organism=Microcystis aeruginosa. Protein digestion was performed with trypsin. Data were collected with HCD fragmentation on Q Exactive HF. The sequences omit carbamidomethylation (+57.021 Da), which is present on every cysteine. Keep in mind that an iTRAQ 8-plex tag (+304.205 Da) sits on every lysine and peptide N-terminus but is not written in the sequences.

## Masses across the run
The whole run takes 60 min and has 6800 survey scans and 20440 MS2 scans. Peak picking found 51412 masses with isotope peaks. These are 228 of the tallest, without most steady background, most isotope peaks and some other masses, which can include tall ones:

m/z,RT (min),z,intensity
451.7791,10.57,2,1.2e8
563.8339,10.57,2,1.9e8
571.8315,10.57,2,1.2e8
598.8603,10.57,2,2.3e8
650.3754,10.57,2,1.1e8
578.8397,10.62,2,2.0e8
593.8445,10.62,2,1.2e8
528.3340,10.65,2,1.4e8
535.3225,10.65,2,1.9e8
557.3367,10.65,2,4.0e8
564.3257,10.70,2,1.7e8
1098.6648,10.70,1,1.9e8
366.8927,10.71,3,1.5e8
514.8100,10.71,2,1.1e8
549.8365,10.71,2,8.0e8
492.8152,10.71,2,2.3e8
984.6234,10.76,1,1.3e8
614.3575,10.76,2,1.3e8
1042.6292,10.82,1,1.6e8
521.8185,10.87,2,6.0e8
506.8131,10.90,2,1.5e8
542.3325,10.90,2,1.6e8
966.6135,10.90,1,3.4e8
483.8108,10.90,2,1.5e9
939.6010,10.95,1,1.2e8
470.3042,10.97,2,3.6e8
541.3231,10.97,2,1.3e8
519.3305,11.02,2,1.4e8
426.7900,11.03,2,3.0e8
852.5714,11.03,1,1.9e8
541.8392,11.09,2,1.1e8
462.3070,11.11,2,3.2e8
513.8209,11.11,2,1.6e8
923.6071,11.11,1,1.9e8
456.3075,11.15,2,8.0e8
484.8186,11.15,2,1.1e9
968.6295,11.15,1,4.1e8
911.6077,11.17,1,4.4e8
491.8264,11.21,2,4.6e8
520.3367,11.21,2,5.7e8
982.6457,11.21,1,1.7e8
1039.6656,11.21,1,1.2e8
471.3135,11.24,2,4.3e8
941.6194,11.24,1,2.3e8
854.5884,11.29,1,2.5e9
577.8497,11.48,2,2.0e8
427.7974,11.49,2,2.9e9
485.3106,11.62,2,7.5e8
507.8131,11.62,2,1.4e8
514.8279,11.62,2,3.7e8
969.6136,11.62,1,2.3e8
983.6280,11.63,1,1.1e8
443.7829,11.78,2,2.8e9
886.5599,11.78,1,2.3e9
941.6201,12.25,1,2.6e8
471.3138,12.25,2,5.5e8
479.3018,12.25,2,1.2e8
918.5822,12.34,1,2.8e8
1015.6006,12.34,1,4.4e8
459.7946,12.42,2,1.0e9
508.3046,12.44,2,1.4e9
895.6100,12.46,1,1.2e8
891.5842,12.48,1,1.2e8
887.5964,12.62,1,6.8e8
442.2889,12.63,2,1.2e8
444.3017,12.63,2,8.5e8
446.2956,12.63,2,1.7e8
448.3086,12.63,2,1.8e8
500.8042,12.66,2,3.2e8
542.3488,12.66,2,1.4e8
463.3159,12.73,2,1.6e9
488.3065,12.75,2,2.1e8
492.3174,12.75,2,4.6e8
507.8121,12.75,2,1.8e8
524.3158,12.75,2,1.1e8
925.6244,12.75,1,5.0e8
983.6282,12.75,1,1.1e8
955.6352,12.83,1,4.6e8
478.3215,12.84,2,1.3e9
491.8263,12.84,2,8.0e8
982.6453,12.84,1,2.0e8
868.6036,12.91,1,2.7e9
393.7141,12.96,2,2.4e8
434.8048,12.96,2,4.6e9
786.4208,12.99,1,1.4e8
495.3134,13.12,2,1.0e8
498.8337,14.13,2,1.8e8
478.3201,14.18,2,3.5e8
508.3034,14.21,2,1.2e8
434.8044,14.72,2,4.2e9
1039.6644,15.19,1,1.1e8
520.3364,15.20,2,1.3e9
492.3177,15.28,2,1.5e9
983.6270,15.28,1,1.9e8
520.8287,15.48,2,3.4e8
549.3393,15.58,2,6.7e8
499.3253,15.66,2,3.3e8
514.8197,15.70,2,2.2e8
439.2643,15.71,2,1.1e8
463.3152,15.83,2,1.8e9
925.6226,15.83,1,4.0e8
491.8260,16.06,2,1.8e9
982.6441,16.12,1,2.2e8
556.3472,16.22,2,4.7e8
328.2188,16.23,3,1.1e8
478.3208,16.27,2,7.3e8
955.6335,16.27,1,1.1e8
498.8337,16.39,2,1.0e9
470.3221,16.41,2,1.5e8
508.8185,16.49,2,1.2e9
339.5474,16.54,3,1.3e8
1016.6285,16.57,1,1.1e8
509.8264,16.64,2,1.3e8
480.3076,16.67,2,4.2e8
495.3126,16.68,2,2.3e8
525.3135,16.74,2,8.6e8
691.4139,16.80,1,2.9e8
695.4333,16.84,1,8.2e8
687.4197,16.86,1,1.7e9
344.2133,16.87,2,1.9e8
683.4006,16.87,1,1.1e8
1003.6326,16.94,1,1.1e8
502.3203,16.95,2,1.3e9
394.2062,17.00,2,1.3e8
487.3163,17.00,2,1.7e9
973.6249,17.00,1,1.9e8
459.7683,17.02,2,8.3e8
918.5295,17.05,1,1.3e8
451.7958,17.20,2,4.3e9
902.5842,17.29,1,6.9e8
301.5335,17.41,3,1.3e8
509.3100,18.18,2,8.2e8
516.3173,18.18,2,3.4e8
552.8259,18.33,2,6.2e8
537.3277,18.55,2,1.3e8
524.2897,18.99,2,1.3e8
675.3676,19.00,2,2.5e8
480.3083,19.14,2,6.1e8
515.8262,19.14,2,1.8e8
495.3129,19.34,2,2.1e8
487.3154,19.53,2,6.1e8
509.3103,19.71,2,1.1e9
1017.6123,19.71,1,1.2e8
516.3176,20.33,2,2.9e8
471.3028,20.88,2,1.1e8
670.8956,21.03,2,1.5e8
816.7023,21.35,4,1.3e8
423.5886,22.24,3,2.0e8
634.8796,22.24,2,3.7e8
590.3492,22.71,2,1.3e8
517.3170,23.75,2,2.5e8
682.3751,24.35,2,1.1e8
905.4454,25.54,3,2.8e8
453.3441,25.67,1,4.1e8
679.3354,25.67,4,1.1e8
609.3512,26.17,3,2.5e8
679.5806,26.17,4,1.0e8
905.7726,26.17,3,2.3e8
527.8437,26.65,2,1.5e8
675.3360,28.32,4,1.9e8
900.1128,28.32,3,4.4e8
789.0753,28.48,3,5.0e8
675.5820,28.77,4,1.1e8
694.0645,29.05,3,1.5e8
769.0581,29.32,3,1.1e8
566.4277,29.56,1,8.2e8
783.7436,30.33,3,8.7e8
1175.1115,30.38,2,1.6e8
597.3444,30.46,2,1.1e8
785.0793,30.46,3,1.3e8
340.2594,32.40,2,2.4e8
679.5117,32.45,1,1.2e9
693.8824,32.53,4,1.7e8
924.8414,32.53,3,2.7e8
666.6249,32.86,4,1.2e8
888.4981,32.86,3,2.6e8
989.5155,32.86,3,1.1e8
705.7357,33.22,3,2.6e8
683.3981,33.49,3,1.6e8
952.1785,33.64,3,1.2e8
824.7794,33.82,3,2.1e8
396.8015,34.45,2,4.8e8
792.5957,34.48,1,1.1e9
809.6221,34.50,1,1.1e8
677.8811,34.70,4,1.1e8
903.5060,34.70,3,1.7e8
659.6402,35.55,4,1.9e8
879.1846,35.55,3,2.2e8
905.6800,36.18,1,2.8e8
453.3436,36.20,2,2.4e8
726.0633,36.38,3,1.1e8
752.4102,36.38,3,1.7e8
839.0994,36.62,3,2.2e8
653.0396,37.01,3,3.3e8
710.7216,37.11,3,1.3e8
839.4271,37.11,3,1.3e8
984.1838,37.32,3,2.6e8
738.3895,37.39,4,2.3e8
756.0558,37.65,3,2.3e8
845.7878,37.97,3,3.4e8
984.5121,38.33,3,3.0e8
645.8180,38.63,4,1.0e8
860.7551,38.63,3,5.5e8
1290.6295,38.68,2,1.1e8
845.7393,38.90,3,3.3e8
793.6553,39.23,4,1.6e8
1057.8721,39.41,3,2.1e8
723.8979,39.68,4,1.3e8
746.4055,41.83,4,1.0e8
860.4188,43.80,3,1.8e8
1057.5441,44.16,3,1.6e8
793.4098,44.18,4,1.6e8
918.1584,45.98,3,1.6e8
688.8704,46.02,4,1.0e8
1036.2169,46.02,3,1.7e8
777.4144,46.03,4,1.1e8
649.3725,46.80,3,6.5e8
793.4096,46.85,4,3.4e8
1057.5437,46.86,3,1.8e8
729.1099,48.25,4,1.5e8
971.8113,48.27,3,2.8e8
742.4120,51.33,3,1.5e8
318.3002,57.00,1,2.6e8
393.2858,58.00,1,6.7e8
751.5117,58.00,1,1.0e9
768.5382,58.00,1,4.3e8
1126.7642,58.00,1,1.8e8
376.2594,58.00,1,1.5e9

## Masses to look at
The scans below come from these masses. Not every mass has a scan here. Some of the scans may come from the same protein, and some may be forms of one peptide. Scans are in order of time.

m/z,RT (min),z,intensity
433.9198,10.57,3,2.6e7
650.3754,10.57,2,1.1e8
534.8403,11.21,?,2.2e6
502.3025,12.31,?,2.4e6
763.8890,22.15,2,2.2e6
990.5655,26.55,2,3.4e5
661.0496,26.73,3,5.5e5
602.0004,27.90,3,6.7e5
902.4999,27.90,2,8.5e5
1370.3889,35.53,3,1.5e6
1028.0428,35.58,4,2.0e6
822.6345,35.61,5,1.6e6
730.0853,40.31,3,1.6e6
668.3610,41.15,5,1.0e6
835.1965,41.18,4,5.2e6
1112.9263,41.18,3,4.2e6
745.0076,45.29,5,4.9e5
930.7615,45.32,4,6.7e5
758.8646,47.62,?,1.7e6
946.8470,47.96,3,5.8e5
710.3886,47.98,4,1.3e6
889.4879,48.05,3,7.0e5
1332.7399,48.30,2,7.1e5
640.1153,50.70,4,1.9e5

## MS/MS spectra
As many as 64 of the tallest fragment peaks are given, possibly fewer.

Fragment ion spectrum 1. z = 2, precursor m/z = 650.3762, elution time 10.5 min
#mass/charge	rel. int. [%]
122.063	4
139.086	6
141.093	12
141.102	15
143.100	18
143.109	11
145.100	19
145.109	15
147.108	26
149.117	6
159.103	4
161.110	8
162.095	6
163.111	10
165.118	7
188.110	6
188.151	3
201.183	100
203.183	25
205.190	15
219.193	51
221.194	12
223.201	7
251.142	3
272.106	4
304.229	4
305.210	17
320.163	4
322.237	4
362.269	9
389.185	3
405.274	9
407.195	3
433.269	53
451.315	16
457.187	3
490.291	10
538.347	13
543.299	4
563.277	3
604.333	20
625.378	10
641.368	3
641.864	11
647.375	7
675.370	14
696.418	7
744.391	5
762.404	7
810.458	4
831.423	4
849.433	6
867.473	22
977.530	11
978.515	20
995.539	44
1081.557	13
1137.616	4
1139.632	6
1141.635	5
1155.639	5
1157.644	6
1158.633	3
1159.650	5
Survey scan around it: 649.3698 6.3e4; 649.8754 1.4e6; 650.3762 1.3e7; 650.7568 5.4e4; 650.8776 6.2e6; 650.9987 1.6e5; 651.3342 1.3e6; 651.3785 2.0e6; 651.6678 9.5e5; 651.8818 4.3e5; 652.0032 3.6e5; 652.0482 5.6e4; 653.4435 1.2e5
Annotation: 433.269 b1; 867.473 y6; 604.333 b3; 305.210 intact tag; 451.315 y1; 675.370 b4; 538.347 y2; 641.864 precursor-NH3(2+); 625.378 y3; 490.291 b2; 405.274 a1; 762.404 b5; 696.418 y4; 647.375 a4; 849.433 b6; 744.391 b5-H2O; 810.458 y5; 831.423 b6-H2O; 641.368 precursor-H2O(2+)
Candidates, best first:
#1 QGNASSK | secure
Source protein: Large ribosomal subunit protein uL4 (rplD, B0JI02)

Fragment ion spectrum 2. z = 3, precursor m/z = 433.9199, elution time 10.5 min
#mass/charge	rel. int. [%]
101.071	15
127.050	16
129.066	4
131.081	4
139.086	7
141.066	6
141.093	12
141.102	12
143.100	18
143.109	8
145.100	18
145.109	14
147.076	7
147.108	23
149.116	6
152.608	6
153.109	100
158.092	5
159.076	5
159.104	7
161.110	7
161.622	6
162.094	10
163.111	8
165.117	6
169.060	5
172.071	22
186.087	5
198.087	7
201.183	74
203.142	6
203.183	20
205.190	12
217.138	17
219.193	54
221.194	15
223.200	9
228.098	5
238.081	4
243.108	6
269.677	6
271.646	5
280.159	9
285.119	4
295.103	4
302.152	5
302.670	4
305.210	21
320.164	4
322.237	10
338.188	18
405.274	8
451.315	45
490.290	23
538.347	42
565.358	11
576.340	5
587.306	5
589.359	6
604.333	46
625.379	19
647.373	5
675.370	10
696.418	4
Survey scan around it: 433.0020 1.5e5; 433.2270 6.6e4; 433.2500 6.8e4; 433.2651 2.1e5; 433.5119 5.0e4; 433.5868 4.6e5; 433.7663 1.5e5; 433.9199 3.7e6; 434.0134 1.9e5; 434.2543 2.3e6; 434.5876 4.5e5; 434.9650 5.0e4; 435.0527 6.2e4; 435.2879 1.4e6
Same neutral mass as scan 1, at another charge and at about the same time. Recurring here: that scan's b2, b3, b4, y1, y2, y3 and y4.
Annotation: 604.333 b3; 451.315 y1; 538.347 y2; 490.290 b2; 305.210 intact tag; 625.379 y3; 101.071 immonium Q; 675.370 b4; 405.274 a1; 269.677 y2(2+); 243.108 int GNA; 576.340 a3; 587.306 b3-NH3; 647.373 a4; 696.418 y4
Candidates, best first:
#1 QGNASSK | secure
Source protein: Large ribosomal subunit protein uL4 (rplD, B0JI02)

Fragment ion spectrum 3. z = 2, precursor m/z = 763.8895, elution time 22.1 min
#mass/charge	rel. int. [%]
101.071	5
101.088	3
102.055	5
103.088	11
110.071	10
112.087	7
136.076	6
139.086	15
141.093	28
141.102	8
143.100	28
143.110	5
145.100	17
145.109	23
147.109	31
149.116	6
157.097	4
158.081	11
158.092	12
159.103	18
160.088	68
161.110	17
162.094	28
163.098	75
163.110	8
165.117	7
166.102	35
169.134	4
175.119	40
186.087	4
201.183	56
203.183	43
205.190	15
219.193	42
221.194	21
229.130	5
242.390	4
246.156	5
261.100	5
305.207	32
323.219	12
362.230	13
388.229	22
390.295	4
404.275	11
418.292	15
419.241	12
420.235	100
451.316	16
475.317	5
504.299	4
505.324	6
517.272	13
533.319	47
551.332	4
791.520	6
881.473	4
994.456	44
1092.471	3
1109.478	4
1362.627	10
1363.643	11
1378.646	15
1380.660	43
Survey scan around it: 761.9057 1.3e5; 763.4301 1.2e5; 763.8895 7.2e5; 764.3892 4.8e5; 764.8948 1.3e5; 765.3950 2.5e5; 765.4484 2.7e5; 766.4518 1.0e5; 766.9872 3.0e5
Annotation: 533.319 b2; 994.456 y9; 175.119 y1; 388.229 y4; 418.292 b1; 517.272 y5; 158.092 y1-NH3; 112.087 immonium R-NH3; 136.076 immonium Y; 505.324 a2; 246.156 y2; 101.071 immonium Q; 229.130 y2-NH3; 102.055 immonium E; 1109.478 y10; 881.473 b5; 390.295 a1; 1092.471 y10-NH3
Candidates, best first:
#1 LDYGQEEAAAR | secure
Source protein: NADH-dependent glutamate synthase small subunit (gltD, B0JUC4)

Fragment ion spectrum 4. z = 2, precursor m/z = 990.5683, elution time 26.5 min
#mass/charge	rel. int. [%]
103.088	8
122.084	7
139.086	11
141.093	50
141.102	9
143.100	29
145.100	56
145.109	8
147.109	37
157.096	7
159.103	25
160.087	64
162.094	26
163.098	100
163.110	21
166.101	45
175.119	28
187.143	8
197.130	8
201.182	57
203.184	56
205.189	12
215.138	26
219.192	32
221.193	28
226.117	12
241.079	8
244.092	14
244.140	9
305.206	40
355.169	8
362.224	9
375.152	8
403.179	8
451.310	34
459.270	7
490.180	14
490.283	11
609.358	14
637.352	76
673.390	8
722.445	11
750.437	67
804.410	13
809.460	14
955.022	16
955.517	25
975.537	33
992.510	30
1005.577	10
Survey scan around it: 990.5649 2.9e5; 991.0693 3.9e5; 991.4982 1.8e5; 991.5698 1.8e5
Annotation: 637.352 b3; 750.437 b4; 305.206 intact tag; 451.310 y1; 975.537 b6; 609.358 a3; 809.460 y5; 722.445 a4; 490.283 b2; 1005.577 y7; 362.224 b1
Candidates, best first:
#1 GQFIPQPVAGTEK | secure
Source protein: NADH-dependent glutamate synthase small subunit (gltD, B0JUC4)

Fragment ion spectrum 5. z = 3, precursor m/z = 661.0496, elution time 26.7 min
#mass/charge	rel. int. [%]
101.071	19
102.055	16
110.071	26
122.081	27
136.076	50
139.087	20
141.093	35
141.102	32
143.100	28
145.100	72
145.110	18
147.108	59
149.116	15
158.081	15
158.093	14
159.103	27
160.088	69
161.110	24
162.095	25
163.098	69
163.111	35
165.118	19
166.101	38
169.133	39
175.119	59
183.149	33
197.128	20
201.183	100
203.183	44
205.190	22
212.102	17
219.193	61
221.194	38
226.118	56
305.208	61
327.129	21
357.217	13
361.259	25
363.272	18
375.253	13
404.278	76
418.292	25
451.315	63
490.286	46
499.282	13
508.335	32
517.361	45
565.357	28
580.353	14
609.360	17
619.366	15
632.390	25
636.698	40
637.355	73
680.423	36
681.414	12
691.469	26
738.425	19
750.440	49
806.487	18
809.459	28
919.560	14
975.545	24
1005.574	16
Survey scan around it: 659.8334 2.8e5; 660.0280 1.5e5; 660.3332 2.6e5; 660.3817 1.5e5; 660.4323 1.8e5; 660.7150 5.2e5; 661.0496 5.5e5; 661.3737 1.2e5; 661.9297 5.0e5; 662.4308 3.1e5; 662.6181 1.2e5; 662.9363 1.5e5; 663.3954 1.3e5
Annotation: 637.355 b3; 451.315 y1; 305.208 intact tag; 750.440 b4; 490.286 b2; 809.459 y5; 975.545 b6; 738.425 y4; 101.071 immonium Q; 609.360 a3; 1005.574 y7; 102.055 immonium E; 580.353 y2; 681.414 y3
Candidates, best first:
#1 GQFIPQPVAGTEK as its M+1 isotope | secure
Source protein: NADH-dependent glutamate synthase small subunit (gltD, B0JUC4)

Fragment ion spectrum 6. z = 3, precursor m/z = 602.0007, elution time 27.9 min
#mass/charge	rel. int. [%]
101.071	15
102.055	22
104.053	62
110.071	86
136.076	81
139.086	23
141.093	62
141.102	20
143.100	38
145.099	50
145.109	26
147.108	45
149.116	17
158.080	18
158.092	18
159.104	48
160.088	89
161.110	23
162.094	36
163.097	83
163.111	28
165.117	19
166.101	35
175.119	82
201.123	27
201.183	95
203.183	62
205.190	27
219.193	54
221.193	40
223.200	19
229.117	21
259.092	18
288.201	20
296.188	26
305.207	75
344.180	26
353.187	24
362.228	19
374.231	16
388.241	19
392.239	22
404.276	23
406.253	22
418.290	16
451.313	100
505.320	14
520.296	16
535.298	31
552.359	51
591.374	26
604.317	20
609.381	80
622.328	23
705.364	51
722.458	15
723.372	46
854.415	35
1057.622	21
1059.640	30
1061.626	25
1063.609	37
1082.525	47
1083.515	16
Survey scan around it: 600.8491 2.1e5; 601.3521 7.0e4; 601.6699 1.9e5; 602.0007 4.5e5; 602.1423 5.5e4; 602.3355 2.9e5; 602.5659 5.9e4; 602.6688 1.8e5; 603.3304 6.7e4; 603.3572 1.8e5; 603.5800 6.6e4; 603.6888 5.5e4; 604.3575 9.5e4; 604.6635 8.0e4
Annotation: 451.313 y1; 609.381 y3; 305.207 intact tag; 104.053 immonium M; 705.364 b4-H2O; 552.359 y2; 1082.525 b7; 723.372 b4; 1063.609 y7-H2O; 854.415 b5; 535.298 b2; 591.374 y3-H2O; 296.188 y3-H2O(2+); 622.328 b3; 102.055 immonium E; 406.253 b1; 604.317 b3-H2O; 722.458 y4
Candidates, best first:
#1 TESTMLDLGTK | secure
Source protein: Thioredoxin domain-containing protein (MAE_59730, B0JJ87)

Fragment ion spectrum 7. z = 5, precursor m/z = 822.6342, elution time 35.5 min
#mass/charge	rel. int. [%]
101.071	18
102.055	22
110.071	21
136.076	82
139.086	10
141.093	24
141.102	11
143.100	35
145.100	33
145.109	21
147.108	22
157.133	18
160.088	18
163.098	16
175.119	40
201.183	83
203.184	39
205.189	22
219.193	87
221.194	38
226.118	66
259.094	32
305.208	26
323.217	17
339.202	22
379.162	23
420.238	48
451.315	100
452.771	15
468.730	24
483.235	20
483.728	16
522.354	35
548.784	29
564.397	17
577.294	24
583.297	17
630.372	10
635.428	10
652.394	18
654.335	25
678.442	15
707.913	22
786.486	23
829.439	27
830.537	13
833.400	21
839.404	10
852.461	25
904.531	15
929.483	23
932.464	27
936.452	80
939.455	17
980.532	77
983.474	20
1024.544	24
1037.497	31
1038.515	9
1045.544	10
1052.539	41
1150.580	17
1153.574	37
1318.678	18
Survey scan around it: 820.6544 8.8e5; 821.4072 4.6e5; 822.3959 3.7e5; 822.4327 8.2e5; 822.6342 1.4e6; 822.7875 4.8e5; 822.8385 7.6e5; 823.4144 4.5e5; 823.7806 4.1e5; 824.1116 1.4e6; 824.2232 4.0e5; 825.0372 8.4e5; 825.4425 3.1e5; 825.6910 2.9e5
Annotation: 451.315 y1; 136.076 immonium Y; 420.238 b1; 1153.574 b8; 305.208 intact tag; 654.335 b3; 102.055 immonium E; 983.474 b6; 1318.678 y9; 564.397 y2; 583.297 b2; 452.771 y5(2+); 904.531 y5; 678.442 y3
Candidates, best first:
#1 DYANTNLGILAISSNDVEKYPDDSPENLK as its M+1 isotope | favoured
#2 DYANTNLGILAISSN(deam)DVEKYPDDSPENLK | outside chance
Source protein: Thioredoxin domain-containing protein (MAE_59730, B0JJ87)

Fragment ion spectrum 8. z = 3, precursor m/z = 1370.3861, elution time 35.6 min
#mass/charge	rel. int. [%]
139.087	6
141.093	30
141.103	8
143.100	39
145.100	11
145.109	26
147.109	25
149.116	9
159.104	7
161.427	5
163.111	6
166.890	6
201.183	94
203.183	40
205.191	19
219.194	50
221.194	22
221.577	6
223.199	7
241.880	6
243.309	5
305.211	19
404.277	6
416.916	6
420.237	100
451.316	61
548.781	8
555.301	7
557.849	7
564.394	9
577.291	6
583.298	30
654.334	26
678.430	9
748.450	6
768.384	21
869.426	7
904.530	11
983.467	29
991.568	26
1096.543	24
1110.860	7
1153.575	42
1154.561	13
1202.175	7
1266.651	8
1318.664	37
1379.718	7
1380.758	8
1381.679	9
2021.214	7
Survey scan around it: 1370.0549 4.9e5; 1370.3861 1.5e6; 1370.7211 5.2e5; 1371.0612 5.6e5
Annotation: 420.237 b1; 451.316 y1; 1153.575 b8; 1318.664 y9; 583.298 b2; 983.467 b6; 991.568 y6; 654.334 b3; 1096.543 b7; 768.384 b4; 305.211 intact tag; 904.530 y5; 678.430 y3; 564.394 y2; 1266.651 b9; 1379.718 b10; 869.426 b5; 555.301 a2
Candidates, best first:
#1 DYANTNLGILAISSNDVEKYPDDSPENLK as its M+1 isotope | probable
#2 DYANTNLGILAISSN(deam)DVEKYPDDSPENLK | outside chance
Source protein: Thioredoxin domain-containing protein (MAE_59730, B0JJ87)

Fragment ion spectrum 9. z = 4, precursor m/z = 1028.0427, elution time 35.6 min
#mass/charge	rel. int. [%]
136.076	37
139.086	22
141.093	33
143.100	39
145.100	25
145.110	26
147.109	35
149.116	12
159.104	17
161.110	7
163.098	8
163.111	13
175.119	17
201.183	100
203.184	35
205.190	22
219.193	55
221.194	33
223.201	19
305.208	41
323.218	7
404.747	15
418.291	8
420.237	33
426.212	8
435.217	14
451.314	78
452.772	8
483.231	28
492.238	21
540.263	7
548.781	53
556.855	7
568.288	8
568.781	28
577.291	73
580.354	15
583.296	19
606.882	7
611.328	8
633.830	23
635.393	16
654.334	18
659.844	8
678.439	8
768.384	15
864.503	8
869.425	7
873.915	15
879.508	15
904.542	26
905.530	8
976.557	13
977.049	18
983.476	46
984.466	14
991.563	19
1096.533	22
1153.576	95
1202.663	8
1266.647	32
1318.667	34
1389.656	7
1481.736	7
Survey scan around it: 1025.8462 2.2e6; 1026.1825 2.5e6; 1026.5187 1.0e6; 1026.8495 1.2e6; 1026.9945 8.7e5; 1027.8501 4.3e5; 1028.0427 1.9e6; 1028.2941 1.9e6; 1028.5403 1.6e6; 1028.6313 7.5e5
Annotation: 1153.576 b8; 451.314 y1; 983.476 b6; 305.208 intact tag; 136.076 immonium Y; 1318.667 y9; 420.237 b1; 1266.647 b9; 904.542 y5; 1096.533 b7; 991.563 y6; 583.296 b2; 654.334 b3; 768.384 b4; 678.439 y3; 452.772 y5(2+); 659.844 y9(2+); 1481.736 y10; 869.425 b5
Candidates, best first:
#1 DYANTNLGILAISSNDVEKYPDDSPENLK as its M+1 isotope | probable
#2 DYANTNLGILAISSN(deam)DVEKYPDDSPENLK | outside chance
Source protein: Thioredoxin domain-containing protein (MAE_59730, B0JJ87)

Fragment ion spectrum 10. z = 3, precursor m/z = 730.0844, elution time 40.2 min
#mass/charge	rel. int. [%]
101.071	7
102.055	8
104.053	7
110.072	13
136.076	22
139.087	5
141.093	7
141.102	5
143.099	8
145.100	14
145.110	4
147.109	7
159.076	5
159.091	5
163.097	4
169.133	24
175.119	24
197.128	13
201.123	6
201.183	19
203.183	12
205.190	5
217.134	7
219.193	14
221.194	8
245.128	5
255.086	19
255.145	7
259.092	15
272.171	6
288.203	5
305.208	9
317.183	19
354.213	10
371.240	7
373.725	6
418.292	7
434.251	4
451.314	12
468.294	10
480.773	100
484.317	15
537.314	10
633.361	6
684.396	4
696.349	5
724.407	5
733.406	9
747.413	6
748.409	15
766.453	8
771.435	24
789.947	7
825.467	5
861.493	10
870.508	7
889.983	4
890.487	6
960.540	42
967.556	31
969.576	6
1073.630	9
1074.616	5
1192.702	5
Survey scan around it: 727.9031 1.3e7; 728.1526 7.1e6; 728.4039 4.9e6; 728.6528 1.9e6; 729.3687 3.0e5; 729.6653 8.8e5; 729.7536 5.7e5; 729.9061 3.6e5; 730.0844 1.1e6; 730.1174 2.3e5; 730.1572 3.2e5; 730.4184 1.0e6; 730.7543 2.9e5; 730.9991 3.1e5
Annotation: 480.773 b6(2+); 960.540 b6; 967.556 y9; 169.133 int PV-CO; 771.435 y7; 175.119 y1; 317.183 b3(2+); 484.317 y4; 197.128 int PV; 354.213 y3-NH3; 537.314 b7(2+); 1073.630 b7; 102.055 immonium E; 870.508 y8; 371.240 y3; 217.134 int FP-CO; 633.361 b3; 373.725 b4(2+); 245.128 int FP; 159.076 int SA; 684.396 y6
Candidates, best first:
#1 RGDIVDIFPVSAELPVR as its M+1 isotope | secure
Source protein: Transcription-repair-coupling factor (mfd, B0JXS5)

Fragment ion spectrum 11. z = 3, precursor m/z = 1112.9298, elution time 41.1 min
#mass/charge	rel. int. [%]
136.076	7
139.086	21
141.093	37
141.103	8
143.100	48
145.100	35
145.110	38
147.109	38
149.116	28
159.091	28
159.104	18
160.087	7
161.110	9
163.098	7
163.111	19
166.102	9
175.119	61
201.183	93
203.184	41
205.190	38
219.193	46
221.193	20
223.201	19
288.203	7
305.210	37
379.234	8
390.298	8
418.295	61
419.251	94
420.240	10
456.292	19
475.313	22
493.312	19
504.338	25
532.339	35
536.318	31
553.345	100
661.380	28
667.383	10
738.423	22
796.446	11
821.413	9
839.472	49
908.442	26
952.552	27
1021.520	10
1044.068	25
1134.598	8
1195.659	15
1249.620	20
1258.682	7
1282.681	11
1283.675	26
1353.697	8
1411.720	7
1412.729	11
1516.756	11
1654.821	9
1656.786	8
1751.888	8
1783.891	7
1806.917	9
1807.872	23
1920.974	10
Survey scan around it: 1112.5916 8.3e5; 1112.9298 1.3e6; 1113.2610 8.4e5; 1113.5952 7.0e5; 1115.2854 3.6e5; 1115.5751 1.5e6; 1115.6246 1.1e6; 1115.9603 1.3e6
Annotation: 553.345 y5; 419.251 b1; 175.119 y1; 839.472 y8; 305.210 intact tag; 532.339 b2; 536.318 y5-NH3; 159.091 immonium W; 661.380 b3; 952.552 y9; 1283.675 y12 M+1; 908.442 b5; 504.338 a2; 1044.068 y16(2+); 738.423 y7; 1249.620 b8; 456.292 y4; 1195.659 y11; 1282.681 y12; 1412.729 y13 M+1; 667.383 y6; 420.240 y8(2+); 1021.520 b6; 821.413 b4; 1654.821 y15; 1134.598 b7; 379.234 int PPAI; 1411.720 y13; 288.203 y2
Candidates, best first:
#1 NIECSIIDKGWESGWITANPPAIR as its M+1 isotope | secure
Source protein: NADH-dependent glutamate synthase small subunit (gltD, B0JUC4)

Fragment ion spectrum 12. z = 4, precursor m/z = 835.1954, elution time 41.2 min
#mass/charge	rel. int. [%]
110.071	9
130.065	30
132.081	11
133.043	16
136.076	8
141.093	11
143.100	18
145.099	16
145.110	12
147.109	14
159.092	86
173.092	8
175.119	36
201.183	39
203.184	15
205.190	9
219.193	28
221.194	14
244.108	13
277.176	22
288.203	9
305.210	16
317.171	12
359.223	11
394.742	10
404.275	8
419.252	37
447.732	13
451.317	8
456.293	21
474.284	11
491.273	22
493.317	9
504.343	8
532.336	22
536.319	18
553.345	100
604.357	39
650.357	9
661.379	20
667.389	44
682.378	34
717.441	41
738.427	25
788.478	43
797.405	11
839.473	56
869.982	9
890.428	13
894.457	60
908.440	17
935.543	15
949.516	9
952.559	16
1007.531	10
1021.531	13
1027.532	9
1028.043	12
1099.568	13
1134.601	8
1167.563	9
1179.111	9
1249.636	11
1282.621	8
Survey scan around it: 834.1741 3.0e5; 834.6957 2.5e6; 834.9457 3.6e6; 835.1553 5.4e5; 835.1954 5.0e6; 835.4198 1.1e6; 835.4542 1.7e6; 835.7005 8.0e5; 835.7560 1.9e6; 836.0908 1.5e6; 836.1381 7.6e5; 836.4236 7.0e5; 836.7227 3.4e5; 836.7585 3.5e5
Annotation: 553.345 y5; 159.092 immonium W; 839.473 y8; 667.389 y6; 419.252 b1; 175.119 y1; 738.427 y7; 277.176 y5(2+); 532.336 b2; 456.293 y4; 661.379 b3; 536.319 y5-NH3; 908.440 b5; 133.043 immonium C(cam); 952.559 y9; 305.210 intact tag; 1099.568 b14(2+); 244.108 int GW; 890.428 b5-H2O; 1021.531 b6; 1249.636 b8; 650.357 y6-NH3; 288.203 y2; 869.982 b10(2+); 1027.532 b12(2+); 1134.601 b7; 504.343 a2; 173.092 int TA
Candidates, best first:
#1 NIECSIIDKGWESGWITANPPAIR as its M+2 isotope | secure
Source protein: NADH-dependent glutamate synthase small subunit (gltD, B0JUC4)

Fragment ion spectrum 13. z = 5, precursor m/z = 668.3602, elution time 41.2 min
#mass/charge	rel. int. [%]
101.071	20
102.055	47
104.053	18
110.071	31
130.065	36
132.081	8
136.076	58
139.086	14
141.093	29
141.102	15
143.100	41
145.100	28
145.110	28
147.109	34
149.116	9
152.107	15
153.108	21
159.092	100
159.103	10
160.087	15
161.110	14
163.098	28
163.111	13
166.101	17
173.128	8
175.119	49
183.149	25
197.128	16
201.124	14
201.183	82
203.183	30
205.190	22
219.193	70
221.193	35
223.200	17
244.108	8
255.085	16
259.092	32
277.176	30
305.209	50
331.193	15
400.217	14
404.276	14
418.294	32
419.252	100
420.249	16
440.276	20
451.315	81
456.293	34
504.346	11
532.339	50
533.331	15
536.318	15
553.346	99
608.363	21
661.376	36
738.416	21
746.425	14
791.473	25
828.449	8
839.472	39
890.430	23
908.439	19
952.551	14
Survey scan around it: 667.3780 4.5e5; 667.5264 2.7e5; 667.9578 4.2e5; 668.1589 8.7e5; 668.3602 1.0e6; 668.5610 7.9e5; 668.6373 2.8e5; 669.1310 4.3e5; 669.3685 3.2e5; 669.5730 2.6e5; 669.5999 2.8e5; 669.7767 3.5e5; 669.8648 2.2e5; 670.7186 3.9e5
Annotation: 159.092 immonium W; 419.252 b1; 553.346 y5; 305.209 intact tag; 532.339 b2; 175.119 y1; 102.055 immonium E; 839.472 y8; 661.376 b3; 456.293 y4; 277.176 y5(2+); 890.430 b5-H2O; 738.416 y7; 908.439 b5; 536.318 y5-NH3; 952.551 y9; 400.217 int ITAN; 504.346 a2
Candidates, best first:
#1 NIECSIIDKGWESGWITANPPAIR as its M+2 isotope | probable
Source protein: NADH-dependent glutamate synthase small subunit (gltD, B0JUC4)

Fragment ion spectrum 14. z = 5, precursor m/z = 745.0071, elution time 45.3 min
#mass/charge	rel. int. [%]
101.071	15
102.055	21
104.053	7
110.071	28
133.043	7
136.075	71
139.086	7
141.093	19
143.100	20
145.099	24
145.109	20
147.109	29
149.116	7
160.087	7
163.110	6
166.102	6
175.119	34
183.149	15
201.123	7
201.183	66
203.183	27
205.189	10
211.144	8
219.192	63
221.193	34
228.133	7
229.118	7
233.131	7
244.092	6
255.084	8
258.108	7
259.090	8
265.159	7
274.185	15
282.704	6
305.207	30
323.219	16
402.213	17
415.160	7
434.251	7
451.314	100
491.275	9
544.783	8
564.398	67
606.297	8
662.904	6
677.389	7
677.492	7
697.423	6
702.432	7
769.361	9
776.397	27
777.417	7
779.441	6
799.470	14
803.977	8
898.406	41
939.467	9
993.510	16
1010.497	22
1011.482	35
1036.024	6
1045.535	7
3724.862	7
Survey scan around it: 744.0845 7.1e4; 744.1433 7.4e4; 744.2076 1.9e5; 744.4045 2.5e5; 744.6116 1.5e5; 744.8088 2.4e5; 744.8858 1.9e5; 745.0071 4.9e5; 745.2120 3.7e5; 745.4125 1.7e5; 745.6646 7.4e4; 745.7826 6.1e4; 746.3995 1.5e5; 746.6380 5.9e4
Annotation: 451.314 y1; 136.075 immonium Y; 564.398 y2; 898.406 b5; 1011.482 b6; 102.055 immonium E; 274.185 y2-NH3(2+); 101.071 immonium Q; 769.361 b4; 606.297 b3; 434.251 b1; 258.108 int GEA; 702.432 y10(2+); 677.492 y3; 104.053 immonium M; 415.160 int PMGE; 1036.024 b13-H2O(2+); 282.704 y2(2+)
Candidates, best first:
#1 EDGYELISEQSTKPMGEALENLILK as its M+1 isotope | uncertain
#2 EDGYELISEQ(deam)STKPMGEALENLILK | uncertain
#3 EDGYELISEQSTKPMGEALEN(deam)LILK | outside chance
Source protein: DUF1995 domain-containing protein (MAE_50780, B0JX13)

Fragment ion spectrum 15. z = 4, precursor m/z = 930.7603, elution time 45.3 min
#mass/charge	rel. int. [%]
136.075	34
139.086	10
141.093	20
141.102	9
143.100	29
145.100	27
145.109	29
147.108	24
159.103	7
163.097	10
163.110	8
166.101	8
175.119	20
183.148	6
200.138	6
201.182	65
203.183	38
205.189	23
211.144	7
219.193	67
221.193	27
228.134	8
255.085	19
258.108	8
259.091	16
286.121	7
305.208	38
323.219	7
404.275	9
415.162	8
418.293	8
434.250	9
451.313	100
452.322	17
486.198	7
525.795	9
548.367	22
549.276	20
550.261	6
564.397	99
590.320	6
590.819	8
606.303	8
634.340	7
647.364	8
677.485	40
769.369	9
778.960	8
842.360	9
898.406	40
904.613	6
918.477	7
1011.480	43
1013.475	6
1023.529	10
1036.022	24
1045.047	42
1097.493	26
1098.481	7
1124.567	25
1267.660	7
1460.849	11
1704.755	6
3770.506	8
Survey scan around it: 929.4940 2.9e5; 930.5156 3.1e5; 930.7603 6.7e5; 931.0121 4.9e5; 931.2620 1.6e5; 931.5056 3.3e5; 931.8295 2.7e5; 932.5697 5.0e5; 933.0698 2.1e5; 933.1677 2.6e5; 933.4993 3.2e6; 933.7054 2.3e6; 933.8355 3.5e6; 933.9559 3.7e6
Annotation: 451.313 y1; 564.397 y2; 1011.480 b6; 1045.047 b13(2+); 677.485 y3; 898.406 b5; 305.208 intact tag; 136.075 immonium Y; 1124.567 b7; 1036.022 b13-H2O(2+); 549.276 b2; 434.250 b1; 769.369 b4; 606.303 b3; 258.108 int GEA; 415.162 int PMGE; 486.198 int PMGEA; 286.121 int PMG; 904.613 y5
Candidates, best first:
#1 EDGYELISEQSTKPMGEALENLILK | secure
Source protein: DUF1995 domain-containing protein (MAE_50780, B0JX13)

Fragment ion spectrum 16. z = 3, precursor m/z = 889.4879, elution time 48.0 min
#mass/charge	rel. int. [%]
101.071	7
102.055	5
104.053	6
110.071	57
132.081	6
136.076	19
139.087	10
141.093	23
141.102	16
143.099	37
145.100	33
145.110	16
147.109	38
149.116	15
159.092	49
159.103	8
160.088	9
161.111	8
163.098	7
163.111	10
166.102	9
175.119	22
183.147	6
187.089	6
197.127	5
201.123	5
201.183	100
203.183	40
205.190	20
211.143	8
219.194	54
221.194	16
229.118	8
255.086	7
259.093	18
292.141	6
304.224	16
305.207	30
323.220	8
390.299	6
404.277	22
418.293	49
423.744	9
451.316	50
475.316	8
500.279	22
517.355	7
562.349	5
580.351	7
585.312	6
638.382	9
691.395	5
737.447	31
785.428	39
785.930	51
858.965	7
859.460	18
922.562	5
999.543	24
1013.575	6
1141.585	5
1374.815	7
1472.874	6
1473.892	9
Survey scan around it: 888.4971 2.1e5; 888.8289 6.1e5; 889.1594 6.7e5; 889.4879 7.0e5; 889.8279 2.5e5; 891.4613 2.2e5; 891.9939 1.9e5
Annotation: 110.071 immonium H; 451.316 y1; 159.092 immonium W; 418.293 b1; 737.447 b4; 999.543 y6; 500.279 y6(2+); 136.076 immonium Y; 638.382 b3; 475.316 b2; 580.351 y2; 101.071 immonium Q; 390.299 a1; 292.141 int PGH; 102.055 immonium E; 691.395 y3-NH3; 562.349 y2-H2O
Candidates, best first:
#1 LGYVIATDLDIWPGHQEK as its M+3 isotope | uncertain
Source protein: Nitrate/nitrite transport system ATP-binding protein (ntcC, B0JUB2), if the peptide is right

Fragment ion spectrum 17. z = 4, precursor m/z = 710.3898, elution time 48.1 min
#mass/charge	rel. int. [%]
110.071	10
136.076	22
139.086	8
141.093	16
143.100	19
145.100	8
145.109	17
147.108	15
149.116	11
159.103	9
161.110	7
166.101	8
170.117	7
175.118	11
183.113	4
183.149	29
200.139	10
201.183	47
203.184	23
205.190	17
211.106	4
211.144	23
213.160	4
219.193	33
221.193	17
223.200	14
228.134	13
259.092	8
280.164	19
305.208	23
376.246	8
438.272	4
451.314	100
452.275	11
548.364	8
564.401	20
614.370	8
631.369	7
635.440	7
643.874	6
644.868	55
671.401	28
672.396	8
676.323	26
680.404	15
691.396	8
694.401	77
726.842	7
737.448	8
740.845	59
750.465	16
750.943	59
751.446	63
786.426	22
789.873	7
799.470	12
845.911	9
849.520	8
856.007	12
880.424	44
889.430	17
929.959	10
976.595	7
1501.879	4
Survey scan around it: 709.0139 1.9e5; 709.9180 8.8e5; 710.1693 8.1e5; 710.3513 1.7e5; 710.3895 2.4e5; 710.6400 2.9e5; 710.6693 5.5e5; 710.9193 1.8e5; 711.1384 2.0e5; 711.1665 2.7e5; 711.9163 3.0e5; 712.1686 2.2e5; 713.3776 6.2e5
Annotation: 451.314 y1; 740.845 b10(2+); 880.424 b13-H2O(2+); 676.323 b9(2+); 564.401 y2; 889.430 b13(2+); 750.465 y4; 929.959 b14-H2O(2+); 845.911 b12(2+); 849.520 y5; 376.246 b1; 635.440 y3
Candidates, best first:
#1 AEEVRESMDEPLSVIVDAIK | secure
Source protein: Cell shape-determining protein MreB (mreB, B0JQ05)

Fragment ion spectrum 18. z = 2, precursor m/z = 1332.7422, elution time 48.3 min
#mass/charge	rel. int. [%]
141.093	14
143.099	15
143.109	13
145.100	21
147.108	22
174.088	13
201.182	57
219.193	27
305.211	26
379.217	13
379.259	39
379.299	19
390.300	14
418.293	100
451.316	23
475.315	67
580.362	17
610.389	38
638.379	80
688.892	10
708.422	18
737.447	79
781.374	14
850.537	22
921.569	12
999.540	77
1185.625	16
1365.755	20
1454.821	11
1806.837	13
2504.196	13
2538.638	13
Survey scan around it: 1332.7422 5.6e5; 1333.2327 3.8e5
Annotation: 418.293 b1; 638.379 b3; 737.447 b4; 999.540 y6; 475.315 b2; 610.389 a3; 305.211 intact tag; 451.316 y1; 850.537 b5; 1365.755 b10; 708.422 y3; 580.362 y2; 1185.625 y7; 390.300 a1; 921.569 b6
Candidates, best first:
#1 LGYVIATDLDIWPGHQEK as its M+1 isotope | secure
Source protein: Nitrate/nitrite transport system ATP-binding protein (ntcC, B0JUB2)

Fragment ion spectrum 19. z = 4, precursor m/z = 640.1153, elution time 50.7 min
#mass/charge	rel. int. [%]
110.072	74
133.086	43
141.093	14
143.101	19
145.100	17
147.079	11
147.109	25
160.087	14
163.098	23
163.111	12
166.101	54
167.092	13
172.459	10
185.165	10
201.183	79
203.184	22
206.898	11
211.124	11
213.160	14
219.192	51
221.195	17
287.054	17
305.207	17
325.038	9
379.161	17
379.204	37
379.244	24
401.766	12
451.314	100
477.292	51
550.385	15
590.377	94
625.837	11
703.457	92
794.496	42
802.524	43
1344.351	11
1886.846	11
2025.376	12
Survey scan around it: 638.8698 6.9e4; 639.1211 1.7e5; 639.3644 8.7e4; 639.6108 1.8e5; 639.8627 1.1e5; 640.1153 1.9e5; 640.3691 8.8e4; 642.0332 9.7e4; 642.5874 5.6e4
Annotation: 451.314 y1; 590.377 b3; 703.457 b4; 110.072 immonium H; 477.292 b2; 802.524 b5; 794.496 y4; 305.207 intact tag; 550.385 y2
Candidates, best first:
#1 TALLVIFLCEHCPFVK as its M+2 isotope | probable
Source protein: Thioredoxin domain-containing protein (MAE_59730, B0JJ87)

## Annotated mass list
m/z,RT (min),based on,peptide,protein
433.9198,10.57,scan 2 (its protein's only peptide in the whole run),QGNASSK,rplD (rests on one peptide)
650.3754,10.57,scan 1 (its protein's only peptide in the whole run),QGNASSK,rplD (rests on one peptide)
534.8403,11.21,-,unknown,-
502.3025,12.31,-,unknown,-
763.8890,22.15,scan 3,LDYGQEEAAAR,gltD
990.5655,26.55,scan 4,GQFIPQPVAGTEK,gltD
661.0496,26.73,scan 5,GQFIPQPVAGTEK as its M+1 isotope,gltD
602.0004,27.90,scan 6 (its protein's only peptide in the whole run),TESTMLDLGTK,Thioredoxin domain-containing protein (B0JJ87) (rests on one peptide)
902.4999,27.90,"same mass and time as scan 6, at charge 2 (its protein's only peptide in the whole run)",TESTMLDLGTK,Thioredoxin domain-containing protein (B0JJ87) (rests on one peptide)
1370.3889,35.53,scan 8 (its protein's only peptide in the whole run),DYANTNLGILAISSNDVEKYPDDSPENLK as its M+1 isotope,Thioredoxin domain-containing protein (B0JJ87) (rests on one peptide)
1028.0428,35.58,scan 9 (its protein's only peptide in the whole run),DYANTNLGILAISSNDVEKYPDDSPENLK as its M+1 isotope,Thioredoxin domain-containing protein (B0JJ87) (rests on one peptide)
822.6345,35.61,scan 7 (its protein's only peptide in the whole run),DYANTNLGILAISSNDVEKYPDDSPENLK as its M+1 isotope (uncertain),Thioredoxin domain-containing protein (B0JJ87) (rests on one peptide)
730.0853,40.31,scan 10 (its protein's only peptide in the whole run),RGDIVDIFPVSAELPVR as its M+1 isotope,mfd (rests on one peptide)
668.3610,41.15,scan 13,NIECSIIDKGWESGWITANPPAIR as its M+2 isotope,gltD
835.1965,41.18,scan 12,NIECSIIDKGWESGWITANPPAIR as its M+2 isotope,gltD
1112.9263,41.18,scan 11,NIECSIIDKGWESGWITANPPAIR as its M+1 isotope,gltD
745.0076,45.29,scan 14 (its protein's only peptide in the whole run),EDGYELISEQSTKPMGEALENLILK as its M+1 isotope (uncertain),DUF1995 domain-containing protein (B0JX13) (rests on one peptide)
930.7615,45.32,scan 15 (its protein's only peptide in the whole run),EDGYELISEQSTKPMGEALENLILK,DUF1995 domain-containing protein (B0JX13) (rests on one peptide)
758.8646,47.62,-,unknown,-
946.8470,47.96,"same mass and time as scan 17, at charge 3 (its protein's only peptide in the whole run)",AEEVRESMDEPLSVIVDAIK,mreB (rests on one peptide)
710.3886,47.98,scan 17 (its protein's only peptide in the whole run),AEEVRESMDEPLSVIVDAIK,mreB (rests on one peptide)
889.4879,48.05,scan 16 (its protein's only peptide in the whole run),LGYVIATDLDIWPGHQEK as its M+3 isotope (uncertain),"ntcC, if the peptide is right (rests on one peptide)"
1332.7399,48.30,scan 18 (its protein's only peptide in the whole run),LGYVIATDLDIWPGHQEK as its M+1 isotope,ntcC (rests on one peptide)
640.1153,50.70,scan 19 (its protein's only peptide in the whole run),TALLVIFLCEHCPFVK as its M+2 isotope,Thioredoxin domain-containing protein (B0JJ87) (rests on one peptide)

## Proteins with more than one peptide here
- Scans 3, 4, 5, 11, 12 and 13: 3 peptides of NADH-dependent glutamate synthase small subunit (gltD, B0JUC4). These scans cover residues 127-150, 347-357 and 396-408 of its 494 residues.
- Scans 6, 7, 8, 9 and 19: 3 peptides of Thioredoxin domain-containing protein (MAE_59730, B0JJ87). These scans cover residues 4-14, 38-53 and 65-93 of its 193 residues.